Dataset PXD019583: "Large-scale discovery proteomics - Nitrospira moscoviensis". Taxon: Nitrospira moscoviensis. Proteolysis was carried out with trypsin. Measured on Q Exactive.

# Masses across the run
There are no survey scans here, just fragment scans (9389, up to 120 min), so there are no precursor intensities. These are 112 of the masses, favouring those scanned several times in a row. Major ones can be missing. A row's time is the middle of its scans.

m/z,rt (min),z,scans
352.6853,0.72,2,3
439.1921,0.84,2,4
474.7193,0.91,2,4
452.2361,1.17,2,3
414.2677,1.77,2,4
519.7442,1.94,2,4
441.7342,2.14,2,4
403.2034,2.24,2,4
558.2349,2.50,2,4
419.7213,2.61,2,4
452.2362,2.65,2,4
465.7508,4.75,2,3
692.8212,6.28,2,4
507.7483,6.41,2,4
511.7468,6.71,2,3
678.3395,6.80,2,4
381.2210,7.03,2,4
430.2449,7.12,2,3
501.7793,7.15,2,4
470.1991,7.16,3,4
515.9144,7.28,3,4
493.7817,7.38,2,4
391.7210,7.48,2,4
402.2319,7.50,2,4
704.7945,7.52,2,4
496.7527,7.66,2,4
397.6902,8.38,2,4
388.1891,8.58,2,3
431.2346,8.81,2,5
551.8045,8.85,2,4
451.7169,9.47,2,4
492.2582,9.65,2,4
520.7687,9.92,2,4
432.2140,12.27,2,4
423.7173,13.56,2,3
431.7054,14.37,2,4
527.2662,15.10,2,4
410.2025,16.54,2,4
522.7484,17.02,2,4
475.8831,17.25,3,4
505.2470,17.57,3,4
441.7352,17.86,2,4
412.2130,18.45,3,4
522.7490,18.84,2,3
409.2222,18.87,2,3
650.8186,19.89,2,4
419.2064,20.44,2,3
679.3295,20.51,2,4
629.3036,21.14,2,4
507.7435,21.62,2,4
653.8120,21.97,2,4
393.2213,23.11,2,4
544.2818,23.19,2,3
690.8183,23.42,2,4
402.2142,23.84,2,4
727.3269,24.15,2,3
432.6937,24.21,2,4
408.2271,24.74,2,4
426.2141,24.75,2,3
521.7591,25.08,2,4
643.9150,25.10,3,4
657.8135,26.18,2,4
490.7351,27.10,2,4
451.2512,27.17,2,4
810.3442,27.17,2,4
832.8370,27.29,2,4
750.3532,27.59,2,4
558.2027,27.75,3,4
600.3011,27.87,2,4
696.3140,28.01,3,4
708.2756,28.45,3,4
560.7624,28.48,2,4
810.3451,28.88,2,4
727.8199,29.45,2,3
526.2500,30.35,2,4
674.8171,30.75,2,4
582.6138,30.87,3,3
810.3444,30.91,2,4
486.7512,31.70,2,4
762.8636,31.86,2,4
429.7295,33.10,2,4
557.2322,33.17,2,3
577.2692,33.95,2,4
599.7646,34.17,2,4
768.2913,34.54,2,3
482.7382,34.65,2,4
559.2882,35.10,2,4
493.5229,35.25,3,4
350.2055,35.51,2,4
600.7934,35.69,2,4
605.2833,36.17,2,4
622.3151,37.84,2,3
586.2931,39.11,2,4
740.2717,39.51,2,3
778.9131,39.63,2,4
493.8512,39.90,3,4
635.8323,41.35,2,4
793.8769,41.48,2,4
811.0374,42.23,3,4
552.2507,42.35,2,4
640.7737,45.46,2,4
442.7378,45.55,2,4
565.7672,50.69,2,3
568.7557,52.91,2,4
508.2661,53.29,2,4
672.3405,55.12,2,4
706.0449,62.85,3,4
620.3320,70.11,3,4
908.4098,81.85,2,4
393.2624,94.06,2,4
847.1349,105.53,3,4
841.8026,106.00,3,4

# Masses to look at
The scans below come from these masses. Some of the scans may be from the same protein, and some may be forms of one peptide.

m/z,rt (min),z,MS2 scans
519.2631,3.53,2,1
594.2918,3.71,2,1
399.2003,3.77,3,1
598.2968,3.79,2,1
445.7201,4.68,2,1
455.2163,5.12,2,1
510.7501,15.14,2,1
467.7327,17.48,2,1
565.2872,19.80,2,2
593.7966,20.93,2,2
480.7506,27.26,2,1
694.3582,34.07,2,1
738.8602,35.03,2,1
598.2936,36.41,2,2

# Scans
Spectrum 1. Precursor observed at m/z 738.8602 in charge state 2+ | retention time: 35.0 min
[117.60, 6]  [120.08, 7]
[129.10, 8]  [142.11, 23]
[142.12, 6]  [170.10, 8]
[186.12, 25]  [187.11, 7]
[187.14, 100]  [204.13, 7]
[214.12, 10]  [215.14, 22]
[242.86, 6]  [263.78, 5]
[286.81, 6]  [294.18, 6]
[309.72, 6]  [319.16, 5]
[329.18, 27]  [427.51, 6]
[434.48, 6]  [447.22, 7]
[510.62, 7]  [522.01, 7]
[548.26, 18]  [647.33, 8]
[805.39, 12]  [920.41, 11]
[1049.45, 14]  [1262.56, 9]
Possible peptides:
* TINVEDSAVTQDGK (prob. 99%)
Fragment matches:
mz,ion
129.10,y_1-H2O
186.12,y_2-H2O
187.11,y_2-NH3
187.14,a_2
204.13,y_2
214.12,int NV
215.14,b_2
319.16,y_3
329.18,b_3
447.22,y_4
548.26,y_5
647.33,y_6
805.39,y_8
920.41,y_9
1049.45,y_10
1262.56,y_12

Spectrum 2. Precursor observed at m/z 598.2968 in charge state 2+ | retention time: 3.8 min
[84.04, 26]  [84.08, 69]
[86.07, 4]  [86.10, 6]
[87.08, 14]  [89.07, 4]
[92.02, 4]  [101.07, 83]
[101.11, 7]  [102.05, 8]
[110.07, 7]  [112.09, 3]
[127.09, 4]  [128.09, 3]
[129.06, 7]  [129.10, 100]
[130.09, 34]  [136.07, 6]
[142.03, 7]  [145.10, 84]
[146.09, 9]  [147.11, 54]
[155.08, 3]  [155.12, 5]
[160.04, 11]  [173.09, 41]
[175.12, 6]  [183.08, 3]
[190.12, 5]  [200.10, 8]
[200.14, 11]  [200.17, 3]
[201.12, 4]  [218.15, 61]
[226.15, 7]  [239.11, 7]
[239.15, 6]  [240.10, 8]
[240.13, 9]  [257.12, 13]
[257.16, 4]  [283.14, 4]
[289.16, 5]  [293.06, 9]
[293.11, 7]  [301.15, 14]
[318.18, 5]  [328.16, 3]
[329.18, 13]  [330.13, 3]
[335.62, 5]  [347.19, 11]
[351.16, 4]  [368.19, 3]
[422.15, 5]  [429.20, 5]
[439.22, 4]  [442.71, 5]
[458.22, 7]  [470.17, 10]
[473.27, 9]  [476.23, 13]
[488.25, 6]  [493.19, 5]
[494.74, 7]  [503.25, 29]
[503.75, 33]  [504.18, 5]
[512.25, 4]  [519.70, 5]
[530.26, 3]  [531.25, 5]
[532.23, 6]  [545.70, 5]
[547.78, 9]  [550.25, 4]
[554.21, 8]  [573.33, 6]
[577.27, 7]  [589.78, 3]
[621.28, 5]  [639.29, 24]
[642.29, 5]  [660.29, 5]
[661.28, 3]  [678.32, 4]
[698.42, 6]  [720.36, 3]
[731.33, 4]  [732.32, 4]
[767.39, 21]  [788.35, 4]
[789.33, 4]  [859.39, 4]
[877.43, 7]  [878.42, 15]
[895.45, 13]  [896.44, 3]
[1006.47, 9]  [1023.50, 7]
Possible peptides:
* TAQQKYEEAK (prob. 99%)
Fragment matches:
mz,ion
84.04,Imm-E-H2O
84.08,Imm-K-NH3
101.07,Imm-Q
101.11,Imm-K
102.05,Imm-E
129.10,y_1-H2O
130.09,y_1-NH3
136.07,Imm-Y
145.10,a_2
147.11,y_1
155.08,b_2-H2O
173.09,b_2
200.10,int AQ
200.14,y_2-H2O
201.12,y_2-NH3
218.15,y_2
257.12,int QQ
257.16,int QK
283.14,b_3-H2O
293.11,int YE
301.15,b_3
328.16,int AQQ
329.18,y_3-H2O
330.13,int EEA
347.19,y_3
422.15,int YEE
429.20,b_4
439.22,y_7-H2O²⁺
458.22,y_4-H2O
476.23,y_4
493.19,int YEEA
503.25,y_8-H2O²⁺
503.75,y_8-NH3²⁺
512.25,y_8²⁺
547.78,y_9²⁺
550.25,int KYEE
589.78,p-NH3²⁺
621.28,y_5-H2O
639.29,y_5
720.36,b_6
767.39,y_6
878.42,y_7-NH3
895.45,y_7
1006.47,y_8-NH3
1023.50,y_8

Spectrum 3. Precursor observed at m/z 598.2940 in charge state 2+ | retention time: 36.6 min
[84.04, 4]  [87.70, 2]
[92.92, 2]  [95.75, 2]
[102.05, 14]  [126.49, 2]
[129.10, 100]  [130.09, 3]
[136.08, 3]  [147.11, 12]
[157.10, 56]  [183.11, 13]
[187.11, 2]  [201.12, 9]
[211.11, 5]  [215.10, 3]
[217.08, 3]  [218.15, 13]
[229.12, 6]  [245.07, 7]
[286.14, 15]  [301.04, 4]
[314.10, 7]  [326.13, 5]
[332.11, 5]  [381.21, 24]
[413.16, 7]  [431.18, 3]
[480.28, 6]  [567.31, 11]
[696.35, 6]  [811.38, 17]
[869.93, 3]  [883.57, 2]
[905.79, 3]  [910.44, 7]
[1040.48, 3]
Possible peptides:
* GVEVDESVYAK (prob. 99%)
Fragment matches:
mz,ion
84.04,Imm-E-H2O
102.05,Imm-E
129.10,a_2
130.09,y_1-NH3
136.08,Imm-Y
147.11,y_1
157.10,b_2
187.11,int SV
201.12,y_2-NH3
211.11,int VE-H2O
215.10,int VD
217.08,int ES
218.15,y_2
229.12,int VE
245.07,int DE
286.14,b_3
314.10,int DES-H2O
332.11,int DES
381.21,y_3
431.18,int VDES
480.28,y_4
567.31,y_5
696.35,y_6
811.38,y_7
910.44,y_8

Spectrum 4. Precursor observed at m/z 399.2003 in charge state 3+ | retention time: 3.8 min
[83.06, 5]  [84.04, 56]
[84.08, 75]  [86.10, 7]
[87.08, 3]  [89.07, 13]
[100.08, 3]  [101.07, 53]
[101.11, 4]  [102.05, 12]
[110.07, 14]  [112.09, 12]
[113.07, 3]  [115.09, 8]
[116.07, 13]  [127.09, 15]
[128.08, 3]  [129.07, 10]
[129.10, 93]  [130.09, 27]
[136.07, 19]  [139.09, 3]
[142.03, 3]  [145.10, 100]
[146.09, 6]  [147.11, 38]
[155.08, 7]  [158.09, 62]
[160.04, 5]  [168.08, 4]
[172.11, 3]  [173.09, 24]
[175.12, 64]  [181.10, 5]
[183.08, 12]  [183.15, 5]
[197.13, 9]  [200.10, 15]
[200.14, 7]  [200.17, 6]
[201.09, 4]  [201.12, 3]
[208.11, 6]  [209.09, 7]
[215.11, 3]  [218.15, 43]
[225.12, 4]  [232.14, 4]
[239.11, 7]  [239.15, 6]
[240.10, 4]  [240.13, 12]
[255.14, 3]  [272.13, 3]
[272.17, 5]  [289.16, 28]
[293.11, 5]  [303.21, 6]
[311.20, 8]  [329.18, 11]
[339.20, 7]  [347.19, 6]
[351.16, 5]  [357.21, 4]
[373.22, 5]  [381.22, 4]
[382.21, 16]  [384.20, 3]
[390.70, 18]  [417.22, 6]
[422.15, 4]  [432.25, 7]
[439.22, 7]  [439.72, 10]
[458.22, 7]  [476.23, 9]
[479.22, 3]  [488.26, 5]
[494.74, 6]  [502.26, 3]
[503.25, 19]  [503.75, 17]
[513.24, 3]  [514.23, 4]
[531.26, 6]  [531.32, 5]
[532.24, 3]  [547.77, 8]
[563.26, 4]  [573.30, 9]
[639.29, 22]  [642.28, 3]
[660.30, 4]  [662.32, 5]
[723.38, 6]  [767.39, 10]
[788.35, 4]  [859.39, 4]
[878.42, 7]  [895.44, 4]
Same neutral mass as scan 2, in a different charge state and at about the same time. Recurring here: that scan's y_1, y_2, y_3, y_4, y_5, y_6, y_7 and y_9²⁺.
Possible peptides:
* TAQQKYEEAK (prob. 99%)
Fragment matches:
mz,ion
84.04,Imm-E-H2O
84.08,Imm-K-NH3
101.07,Imm-Q
101.11,Imm-K
102.05,Imm-E
129.10,y_1-H2O
130.09,y_1-NH3
136.07,Imm-Y
145.10,a_2
147.11,y_1
155.08,b_2-H2O
173.09,b_2
200.14,y_2-H2O
201.12,y_2-NH3
218.15,y_2
329.18,y_3-H2O
347.19,y_3
384.20,y_6²⁺
422.15,int YEE
439.22,y_7-H2O²⁺
439.72,y_7-NH3²⁺
458.22,y_4-H2O
476.23,y_4
503.25,y_8-H2O²⁺
503.75,y_8-NH3²⁺
547.77,y_9²⁺
639.29,y_5
767.39,y_6
878.42,y_7-NH3
895.44,y_7

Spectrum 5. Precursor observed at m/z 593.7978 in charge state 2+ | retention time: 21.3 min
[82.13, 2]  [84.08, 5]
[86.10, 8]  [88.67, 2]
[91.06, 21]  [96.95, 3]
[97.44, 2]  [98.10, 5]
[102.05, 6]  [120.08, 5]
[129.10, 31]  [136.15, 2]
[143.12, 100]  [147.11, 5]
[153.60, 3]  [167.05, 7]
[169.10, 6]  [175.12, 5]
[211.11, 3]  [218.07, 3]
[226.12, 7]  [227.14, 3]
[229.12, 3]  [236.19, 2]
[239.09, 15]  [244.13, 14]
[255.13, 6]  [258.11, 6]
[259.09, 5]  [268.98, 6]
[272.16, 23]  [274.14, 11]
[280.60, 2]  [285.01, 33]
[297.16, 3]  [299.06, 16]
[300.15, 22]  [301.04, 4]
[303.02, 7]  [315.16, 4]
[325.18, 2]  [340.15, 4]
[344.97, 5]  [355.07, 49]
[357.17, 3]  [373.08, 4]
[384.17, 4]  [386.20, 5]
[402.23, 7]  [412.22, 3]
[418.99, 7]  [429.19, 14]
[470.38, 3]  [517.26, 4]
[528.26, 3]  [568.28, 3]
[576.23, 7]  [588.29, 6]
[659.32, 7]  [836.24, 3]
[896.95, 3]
Possible peptides:
* (cam)-IEEVAADKPAS (prob. 70%)
* IE(cam)EVAADKPAS (prob. 5%)
* something else (prob. 25%)
Fragment matches for the leading candidate:
mz,ion
84.08,Imm-K-NH3
86.10,Imm-L/I
102.05,Imm-E
143.12,a_1
258.11,int AAD
272.16,a_2
274.14,y_3
300.15,b_2
315.16,int ADK
357.17,int VAAD
386.20,int AADK
402.23,y_4
412.22,int ADKP
429.19,b_3
517.26,y_5
528.26,b_4
588.29,y_6
659.32,y_7

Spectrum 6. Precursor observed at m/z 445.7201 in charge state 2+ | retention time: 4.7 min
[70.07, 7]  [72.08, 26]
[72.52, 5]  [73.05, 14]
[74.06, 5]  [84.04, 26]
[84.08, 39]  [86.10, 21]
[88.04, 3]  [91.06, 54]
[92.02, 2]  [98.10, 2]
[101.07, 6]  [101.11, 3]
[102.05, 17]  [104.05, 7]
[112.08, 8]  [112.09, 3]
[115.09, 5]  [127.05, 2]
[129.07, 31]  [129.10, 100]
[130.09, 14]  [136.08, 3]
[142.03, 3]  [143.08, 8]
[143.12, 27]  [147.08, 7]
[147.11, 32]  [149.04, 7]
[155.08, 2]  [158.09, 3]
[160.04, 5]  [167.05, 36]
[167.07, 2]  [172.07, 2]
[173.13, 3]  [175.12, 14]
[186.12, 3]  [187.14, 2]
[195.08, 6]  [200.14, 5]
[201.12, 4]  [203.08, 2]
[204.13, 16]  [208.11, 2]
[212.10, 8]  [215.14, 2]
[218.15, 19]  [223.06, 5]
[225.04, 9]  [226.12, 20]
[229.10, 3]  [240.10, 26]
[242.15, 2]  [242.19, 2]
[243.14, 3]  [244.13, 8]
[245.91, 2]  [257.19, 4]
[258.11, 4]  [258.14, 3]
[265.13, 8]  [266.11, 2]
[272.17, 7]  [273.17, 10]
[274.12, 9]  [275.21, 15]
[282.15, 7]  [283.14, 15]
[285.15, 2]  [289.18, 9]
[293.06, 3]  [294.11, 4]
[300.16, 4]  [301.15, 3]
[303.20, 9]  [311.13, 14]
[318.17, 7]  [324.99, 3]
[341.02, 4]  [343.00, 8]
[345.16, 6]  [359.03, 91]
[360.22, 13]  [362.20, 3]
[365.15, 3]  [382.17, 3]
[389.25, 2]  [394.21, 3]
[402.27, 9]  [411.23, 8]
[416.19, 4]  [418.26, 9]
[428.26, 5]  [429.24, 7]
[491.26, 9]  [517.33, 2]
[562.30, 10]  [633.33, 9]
Possible peptides:
* EQAAMAAAK (prob. 99%)
Fragment matches:
mz,ion
84.04,Imm-E-H2O
84.08,Imm-K-NH3
101.07,Imm-Q
101.11,Imm-K
102.05,a_1
104.05,Imm-M
129.10,y_1-H2O
130.09,y_1-NH3
147.11,y_1
200.14,y_2-H2O
201.12,y_2-NH3
218.15,y_2
240.10,b_2-H2O
258.11,b_2
289.18,y_3
301.15,a_3
311.13,b_3-H2O
360.22,y_4
382.17,b_4-H2O
491.26,y_5
562.30,y_6
633.33,y_7

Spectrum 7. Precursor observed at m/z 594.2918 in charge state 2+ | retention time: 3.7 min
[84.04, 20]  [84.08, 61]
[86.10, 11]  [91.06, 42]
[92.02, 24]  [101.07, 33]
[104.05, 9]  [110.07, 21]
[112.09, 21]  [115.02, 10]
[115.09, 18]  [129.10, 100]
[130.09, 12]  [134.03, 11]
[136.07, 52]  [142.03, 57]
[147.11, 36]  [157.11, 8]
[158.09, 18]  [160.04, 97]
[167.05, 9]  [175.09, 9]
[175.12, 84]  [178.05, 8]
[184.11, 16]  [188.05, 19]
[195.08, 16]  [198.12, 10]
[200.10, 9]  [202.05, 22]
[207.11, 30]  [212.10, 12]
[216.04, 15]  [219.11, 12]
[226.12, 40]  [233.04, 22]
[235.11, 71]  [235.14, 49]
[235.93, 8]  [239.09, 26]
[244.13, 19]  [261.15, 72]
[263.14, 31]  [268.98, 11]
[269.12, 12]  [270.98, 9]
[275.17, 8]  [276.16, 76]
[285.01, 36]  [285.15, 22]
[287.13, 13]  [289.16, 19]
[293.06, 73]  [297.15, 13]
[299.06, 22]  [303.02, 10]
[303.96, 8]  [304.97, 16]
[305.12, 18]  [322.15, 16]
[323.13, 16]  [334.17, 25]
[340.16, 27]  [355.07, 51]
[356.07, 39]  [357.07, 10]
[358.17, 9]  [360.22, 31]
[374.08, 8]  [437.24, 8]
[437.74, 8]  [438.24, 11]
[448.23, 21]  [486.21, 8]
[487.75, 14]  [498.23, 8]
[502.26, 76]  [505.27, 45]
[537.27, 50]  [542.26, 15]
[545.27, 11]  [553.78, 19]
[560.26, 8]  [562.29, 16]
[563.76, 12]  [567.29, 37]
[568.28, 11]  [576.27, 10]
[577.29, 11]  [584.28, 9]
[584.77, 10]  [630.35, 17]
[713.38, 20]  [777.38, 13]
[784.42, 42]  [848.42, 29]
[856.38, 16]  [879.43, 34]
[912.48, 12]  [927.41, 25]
Possible peptides:
* NPQAM(ox)KPETR (prob. 99%)
Fragment matches:
mz,ion
84.04,Imm-E-H2O
84.08,Imm-K-NH3
101.07,Imm-Q
104.05,Imm-M
112.09,Imm-R-NH3
157.11,y_1-H2O
158.09,y_1-NH3
175.12,y_1
184.11,a_2
195.08,b_2-NH3
212.10,b_2
276.16,y_2
322.15,b_3-H2O
323.13,b_3-NH3
340.16,b_3
498.23,b_9-H2O²⁺
502.26,y_4
505.27,y_9-CH4SO²⁺
537.27,y_9²⁺
562.29,p-CH4SO²⁺
630.35,y_5
777.38,y_6
784.42,y_7-CH4SO
848.42,y_7
912.48,y_8-CH4SO

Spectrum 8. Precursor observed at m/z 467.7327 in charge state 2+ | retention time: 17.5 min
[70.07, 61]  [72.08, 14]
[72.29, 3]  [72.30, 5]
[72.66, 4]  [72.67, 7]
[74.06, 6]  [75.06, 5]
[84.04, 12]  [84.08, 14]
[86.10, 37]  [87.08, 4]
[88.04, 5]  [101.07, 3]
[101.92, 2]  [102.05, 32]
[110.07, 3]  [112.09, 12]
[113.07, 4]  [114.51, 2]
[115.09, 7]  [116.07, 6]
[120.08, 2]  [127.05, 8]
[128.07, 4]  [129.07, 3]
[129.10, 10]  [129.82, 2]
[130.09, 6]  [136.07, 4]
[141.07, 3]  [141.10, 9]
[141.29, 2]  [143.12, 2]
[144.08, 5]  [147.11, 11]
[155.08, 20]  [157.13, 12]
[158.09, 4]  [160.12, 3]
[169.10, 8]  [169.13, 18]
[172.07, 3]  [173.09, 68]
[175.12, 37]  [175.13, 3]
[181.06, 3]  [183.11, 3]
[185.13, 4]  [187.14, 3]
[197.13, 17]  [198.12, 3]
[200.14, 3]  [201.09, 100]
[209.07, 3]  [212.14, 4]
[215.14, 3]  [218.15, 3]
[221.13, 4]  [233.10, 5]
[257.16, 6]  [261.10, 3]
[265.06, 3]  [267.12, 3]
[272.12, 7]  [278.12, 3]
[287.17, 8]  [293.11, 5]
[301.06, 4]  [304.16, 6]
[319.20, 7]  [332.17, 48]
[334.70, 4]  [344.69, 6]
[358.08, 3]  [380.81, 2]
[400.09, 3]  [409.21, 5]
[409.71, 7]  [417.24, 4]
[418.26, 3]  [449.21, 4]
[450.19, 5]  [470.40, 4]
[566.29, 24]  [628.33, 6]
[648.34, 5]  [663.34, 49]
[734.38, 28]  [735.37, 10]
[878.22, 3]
Possible peptides:
* AEAPVYER (prob. 95%)
Fragment matches:
mz,ion
70.07,Imm-P
72.08,Imm-V
84.04,Imm-E-H2O
102.05,Imm-E
112.09,Imm-R-NH3
136.07,Imm-Y
141.10,int AP-CO
158.09,y_1-NH3
169.10,int AP
169.13,int PV-CO
173.09,a_2
175.12,y_1
197.13,int PV
201.09,b_2
272.12,b_3
293.11,int YE
304.16,y_2
332.17,y_5²⁺
449.21,y_3-H2O
450.19,y_3-NH3
566.29,y_4
663.34,y_5
734.38,y_6

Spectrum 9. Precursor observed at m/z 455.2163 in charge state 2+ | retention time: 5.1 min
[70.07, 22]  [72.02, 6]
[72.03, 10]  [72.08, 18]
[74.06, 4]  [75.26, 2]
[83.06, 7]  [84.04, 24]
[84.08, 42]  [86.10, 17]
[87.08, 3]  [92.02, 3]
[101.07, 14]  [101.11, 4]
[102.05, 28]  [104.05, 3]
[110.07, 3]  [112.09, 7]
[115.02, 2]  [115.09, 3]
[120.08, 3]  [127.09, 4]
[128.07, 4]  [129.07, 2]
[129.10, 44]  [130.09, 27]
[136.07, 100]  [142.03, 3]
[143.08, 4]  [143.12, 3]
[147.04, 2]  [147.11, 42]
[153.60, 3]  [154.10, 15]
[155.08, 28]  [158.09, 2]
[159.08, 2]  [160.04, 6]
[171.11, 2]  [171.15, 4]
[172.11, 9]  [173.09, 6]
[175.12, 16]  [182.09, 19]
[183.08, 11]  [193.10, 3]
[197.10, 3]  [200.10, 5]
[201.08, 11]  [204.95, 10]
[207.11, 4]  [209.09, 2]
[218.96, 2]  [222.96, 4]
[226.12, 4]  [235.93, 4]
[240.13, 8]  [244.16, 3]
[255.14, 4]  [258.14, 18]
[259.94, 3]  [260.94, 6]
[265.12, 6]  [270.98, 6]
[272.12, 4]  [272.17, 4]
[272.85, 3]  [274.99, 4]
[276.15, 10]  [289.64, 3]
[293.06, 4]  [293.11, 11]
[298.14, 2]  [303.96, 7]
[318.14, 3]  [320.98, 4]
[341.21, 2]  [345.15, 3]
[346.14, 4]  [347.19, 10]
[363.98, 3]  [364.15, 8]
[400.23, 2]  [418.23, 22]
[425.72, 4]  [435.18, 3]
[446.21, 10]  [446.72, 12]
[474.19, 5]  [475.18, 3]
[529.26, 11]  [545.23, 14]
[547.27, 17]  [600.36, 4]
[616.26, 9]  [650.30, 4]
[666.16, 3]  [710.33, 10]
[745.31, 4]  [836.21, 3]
Possible peptides:
* QAYEAAEK (prob. 99%)
Fragment matches:
mz,ion
84.04,Imm-E-H2O
84.08,Imm-K-NH3
101.07,a_1
101.11,Imm-K
102.05,Imm-E
115.09,int AA-CO
129.10,y_1-H2O
130.09,y_1-NH3
136.07,Imm-Y
143.08,int AA
147.11,y_1
172.11,a_2
173.09,int EA-CO
182.09,b_2-H2O
183.08,b_2-NH3
200.10,b_2
201.08,int EA
258.14,y_2-H2O
265.12,int YE-CO
272.12,int EAA
276.15,y_2
293.11,int YE
345.15,b_3-H2O
346.14,b_3-NH3
347.19,y_3
364.15,int AYE
418.23,y_4
435.18,int AYEA
446.21,p-H2O²⁺
474.19,b_4-H2O
475.18,b_4-NH3
529.26,y_5-H2O
545.23,b_5-H2O
547.27,y_5
616.26,b_6-H2O
710.33,y_6
745.31,b_7-H2O

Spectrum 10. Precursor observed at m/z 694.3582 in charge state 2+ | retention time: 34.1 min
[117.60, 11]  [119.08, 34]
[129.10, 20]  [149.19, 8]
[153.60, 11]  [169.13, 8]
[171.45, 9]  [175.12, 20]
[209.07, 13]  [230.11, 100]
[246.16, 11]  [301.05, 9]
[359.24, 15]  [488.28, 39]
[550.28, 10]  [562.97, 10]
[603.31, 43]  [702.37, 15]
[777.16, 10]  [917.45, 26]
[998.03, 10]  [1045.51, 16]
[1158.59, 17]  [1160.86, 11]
Possible peptides:
* TQLQSQVN(deam)ELAR (prob. 99%)
Fragment matches:
mz,ion
175.12,y_1
230.11,b_2
246.16,y_2
359.24,y_3
488.28,y_4
603.31,y_5
702.37,y_6
917.45,y_8
1045.51,y_9
1158.59,y_10

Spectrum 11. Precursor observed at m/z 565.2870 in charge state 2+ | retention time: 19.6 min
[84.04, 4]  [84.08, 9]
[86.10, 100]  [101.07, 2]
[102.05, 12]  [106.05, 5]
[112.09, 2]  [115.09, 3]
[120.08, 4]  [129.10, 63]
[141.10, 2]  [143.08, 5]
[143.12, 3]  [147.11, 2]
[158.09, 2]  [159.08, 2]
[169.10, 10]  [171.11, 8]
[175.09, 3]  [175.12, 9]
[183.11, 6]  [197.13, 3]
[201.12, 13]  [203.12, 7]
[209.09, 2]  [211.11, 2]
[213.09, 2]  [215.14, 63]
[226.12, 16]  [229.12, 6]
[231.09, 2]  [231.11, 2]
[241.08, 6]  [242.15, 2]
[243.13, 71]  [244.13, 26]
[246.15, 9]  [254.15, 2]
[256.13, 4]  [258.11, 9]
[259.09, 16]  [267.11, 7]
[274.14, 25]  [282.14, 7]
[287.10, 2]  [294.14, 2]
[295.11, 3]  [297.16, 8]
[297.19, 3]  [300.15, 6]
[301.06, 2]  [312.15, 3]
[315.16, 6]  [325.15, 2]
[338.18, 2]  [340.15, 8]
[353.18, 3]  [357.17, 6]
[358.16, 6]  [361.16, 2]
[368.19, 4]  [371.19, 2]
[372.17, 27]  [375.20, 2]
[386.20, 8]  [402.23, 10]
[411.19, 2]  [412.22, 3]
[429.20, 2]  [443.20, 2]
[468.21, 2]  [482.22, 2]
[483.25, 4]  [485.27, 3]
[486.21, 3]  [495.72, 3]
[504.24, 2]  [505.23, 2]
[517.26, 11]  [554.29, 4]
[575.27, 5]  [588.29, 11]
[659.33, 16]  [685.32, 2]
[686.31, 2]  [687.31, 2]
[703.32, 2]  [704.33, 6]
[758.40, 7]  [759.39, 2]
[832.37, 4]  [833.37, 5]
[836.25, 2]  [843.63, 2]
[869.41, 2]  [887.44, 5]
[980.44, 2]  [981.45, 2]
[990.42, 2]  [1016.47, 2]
Possible peptides:
* IEEVAADKPAS (prob. 99%)
Fragment matches:
mz,ion
84.04,Imm-E-H2O
84.08,Imm-K-NH3
86.10,Imm-L/I
102.05,Imm-E
106.05,y_1
115.09,int AA-CO
141.10,int PA-CO
143.08,int AA
143.12,int VA-CO
159.08,y_2-H2O
169.10,int PA
171.11,int VA
201.12,int EV-CO
211.11,int EV-H2O
215.14,a_2
229.12,int EV
231.09,int EE-CO
241.08,int EE-H2O
242.15,int VAA
243.13,b_2
244.13,int DK
256.13,y_3-H2O
258.11,int AAD
259.09,int EE
274.14,y_3
282.14,int EVA-H2O
297.19,int KPA
300.15,int EVA
315.16,int ADK
340.15,int EEV-H2O
357.17,int VAAD
358.16,int EEV
371.19,y_8-NH3²⁺
372.17,b_3
386.20,int AADK
402.23,y_4
412.22,int ADKP
429.20,int EEVA
517.26,y_5
588.29,y_6
659.33,y_7
758.40,y_8
887.44,y_9

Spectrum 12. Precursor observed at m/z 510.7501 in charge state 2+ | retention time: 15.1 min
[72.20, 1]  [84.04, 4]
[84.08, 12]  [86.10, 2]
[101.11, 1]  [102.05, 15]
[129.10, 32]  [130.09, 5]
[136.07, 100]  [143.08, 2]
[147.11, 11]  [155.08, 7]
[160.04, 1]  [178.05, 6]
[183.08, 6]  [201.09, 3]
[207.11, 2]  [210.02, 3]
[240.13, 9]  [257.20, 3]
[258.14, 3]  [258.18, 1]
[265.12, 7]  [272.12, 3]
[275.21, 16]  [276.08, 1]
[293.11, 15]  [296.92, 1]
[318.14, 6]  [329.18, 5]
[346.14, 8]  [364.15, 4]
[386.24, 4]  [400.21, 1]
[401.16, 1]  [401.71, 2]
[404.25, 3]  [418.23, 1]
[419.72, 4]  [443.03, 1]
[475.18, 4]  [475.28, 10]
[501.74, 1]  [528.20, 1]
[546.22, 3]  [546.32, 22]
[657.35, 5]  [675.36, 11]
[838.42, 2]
Possible peptides:
* (pyro)-QAYEAAEKK (prob. 99%)
Fragment matches:
mz,ion
84.04,a_1
84.08,Imm-K-NH3
101.11,Imm-K
102.05,Imm-E
129.10,y_1-H2O
130.09,y_1-NH3
136.07,Imm-Y
143.08,int AA
147.11,y_1
155.08,a_2
183.08,b_2
201.09,int EA
240.13,int EK-H2O
257.20,y_2-H2O
258.14,int EK
258.18,y_2-NH3
265.12,int YE-CO
272.12,int EAA
275.21,y_2
293.11,int YE
318.14,a_3
329.18,y_6-H2O²⁺
346.14,b_3
364.15,int AYE
386.24,y_3-H2O
400.21,int AAEK
401.16,int EAAE
404.25,y_3
419.72,y_7²⁺
475.18,b_4
475.28,y_4
501.74,p-H2O²⁺
528.20,b_5-H2O
546.22,b_5
546.32,y_5
657.35,y_6-H2O
675.36,y_6
838.42,y_7

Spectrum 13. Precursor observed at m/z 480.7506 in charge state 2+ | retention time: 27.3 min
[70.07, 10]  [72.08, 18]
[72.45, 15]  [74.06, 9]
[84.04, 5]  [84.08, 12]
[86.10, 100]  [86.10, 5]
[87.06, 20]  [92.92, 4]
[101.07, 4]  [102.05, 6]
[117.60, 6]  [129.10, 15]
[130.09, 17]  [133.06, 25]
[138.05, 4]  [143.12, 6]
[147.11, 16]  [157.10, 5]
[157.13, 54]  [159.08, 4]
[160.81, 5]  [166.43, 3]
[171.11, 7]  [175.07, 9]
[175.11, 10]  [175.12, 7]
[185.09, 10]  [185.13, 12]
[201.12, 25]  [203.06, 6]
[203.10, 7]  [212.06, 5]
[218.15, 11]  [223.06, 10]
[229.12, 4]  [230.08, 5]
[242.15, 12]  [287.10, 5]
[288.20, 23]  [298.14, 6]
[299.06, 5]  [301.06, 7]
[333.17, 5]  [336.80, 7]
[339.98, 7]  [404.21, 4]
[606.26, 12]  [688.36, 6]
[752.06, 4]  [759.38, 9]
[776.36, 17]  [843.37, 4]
Possible peptides:
* ALGLSDADAK (prob. 99%)
Fragment matches:
mz,ion
84.08,Imm-K-NH3
86.10,Imm-L/I
129.10,y_1-H2O
130.09,y_1-NH3
143.12,int LG-CO
147.11,y_1
157.13,a_2
171.11,int LG
175.07,int SD-CO
185.13,b_2
201.12,y_2-NH3
203.06,int SD
218.15,y_2
242.15,b_3
333.17,y_3
404.21,y_4
606.26,y_6
776.36,y_8

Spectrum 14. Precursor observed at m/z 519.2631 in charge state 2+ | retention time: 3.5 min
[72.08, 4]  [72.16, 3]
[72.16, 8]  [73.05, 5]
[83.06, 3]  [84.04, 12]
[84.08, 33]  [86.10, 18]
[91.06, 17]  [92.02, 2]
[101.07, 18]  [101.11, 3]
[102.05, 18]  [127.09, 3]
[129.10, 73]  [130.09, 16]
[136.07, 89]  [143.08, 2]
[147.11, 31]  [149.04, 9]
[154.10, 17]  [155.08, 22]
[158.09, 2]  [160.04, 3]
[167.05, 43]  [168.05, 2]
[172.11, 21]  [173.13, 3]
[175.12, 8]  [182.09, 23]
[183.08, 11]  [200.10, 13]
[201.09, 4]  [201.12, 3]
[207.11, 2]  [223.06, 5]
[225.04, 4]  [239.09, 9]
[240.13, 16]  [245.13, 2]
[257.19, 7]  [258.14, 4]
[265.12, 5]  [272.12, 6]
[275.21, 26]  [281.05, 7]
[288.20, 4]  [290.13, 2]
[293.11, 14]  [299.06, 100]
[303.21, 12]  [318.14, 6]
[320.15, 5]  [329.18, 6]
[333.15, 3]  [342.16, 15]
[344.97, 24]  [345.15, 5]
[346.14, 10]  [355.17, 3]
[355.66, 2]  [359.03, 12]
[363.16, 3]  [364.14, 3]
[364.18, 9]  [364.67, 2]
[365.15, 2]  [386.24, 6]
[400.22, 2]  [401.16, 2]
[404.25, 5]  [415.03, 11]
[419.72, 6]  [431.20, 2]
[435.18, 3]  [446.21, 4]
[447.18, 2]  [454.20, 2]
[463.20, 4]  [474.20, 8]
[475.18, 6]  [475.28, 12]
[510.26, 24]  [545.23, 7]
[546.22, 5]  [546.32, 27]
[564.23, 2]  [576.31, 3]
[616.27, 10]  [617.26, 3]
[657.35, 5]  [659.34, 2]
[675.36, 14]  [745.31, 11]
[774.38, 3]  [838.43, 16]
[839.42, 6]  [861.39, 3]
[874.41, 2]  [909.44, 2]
Compared with scan 12, the neutral mass is about 17.03 Da heavier. The peaks in common include scan 12's y_1, y_2, y_3, y_4, y_5, y_6, y_7 and y_7²⁺. Moved by the same mass: that scan's b_2 to 200.10, b_3 to 363.16.
Possible peptides:
* QAYEAAEKK (prob. 99%)
Fragment matches:
mz,ion
84.04,Imm-E-H2O
84.08,Imm-K-NH3
101.07,a_1
101.11,Imm-K
102.05,Imm-E
129.10,y_1-H2O
130.09,y_1-NH3
136.07,Imm-Y
143.08,int AA
147.11,y_1
172.11,a_2
182.09,b_2-H2O
183.08,b_2-NH3
200.10,b_2
201.09,int EA
240.13,int EK-H2O
257.19,y_2-H2O
258.14,int EK
265.12,int YE-CO
272.12,int EAA
275.21,y_2
293.11,int YE
329.18,y_6-H2O²⁺
345.15,b_3-H2O
346.14,b_3-NH3
363.16,b_3
386.24,y_3-H2O
400.22,int AAEK
401.16,int EAAE
404.25,y_3
419.72,y_7²⁺
435.18,int AYEA
446.21,b_8²⁺
474.20,b_4-H2O
475.18,b_4-NH3
475.28,y_4
510.26,p-H2O²⁺
545.23,b_5-H2O
546.22,b_5-NH3
546.32,y_5
616.27,b_6-H2O
617.26,b_6-NH3
657.35,y_6-H2O
675.36,y_6
745.31,b_7-H2O
838.43,y_7

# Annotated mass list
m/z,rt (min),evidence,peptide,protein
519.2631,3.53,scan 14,QAYEAAEKK,Putative dihem cytochrome c (A0A0K2G990)
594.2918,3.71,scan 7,NPQAM(ox)KPETR,Putative dihem cytochrome c (A0A0K2G990)
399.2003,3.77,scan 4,TAQQKYEEAK,Putative dihem cytochrome c (A0A0K2G990)
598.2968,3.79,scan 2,TAQQKYEEAK,Putative dihem cytochrome c (A0A0K2G990)
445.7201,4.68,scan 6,EQAAMAAAK,Putative dihem cytochrome c (A0A0K2G990)
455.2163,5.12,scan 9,QAYEAAEK,Putative dihem cytochrome c (A0A0K2G990)
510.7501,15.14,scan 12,(pyro)-QAYEAAEKK,Putative dihem cytochrome c (A0A0K2G990)
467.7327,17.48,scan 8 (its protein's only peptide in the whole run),AEAPVYER,"Putative Esterase, beta-lactamase family (A0A0K2G814) (rests on one peptide)"
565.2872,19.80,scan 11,IEEVAADKPAS,Putative dihem cytochrome c (A0A0K2G990)
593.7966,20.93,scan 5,(cam)-IEEVAADKPAS (uncertain),"Putative dihem cytochrome c (A0A0K2G990), if the peptide is right"
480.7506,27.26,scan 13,ALGLSDADAK,Putative dihem cytochrome c (A0A0K2G990)
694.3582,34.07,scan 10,TQLQSQVN(deam)ELAR,Putative Murein lipoprotein (Modular protein) (A0A0K2GBY7)
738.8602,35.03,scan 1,TINVEDSAVTQDGK,DUF3386 family protein (A0A0K2GCX5)
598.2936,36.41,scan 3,GVEVDESVYAK,Putative dihem cytochrome c (A0A0K2G990)

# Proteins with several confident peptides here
- Scans 2, 3, 4, 6, 7, 9, 11, 12, 13 and 14: 8 peptides of Putative dihem cytochrome c (NITMOv2_0741, A0A0K2G990). These scans cover residues 155-173, 182-201, 288-297, 300-309 and 323-333 of its 333 residues. Scan 5 may belong here too.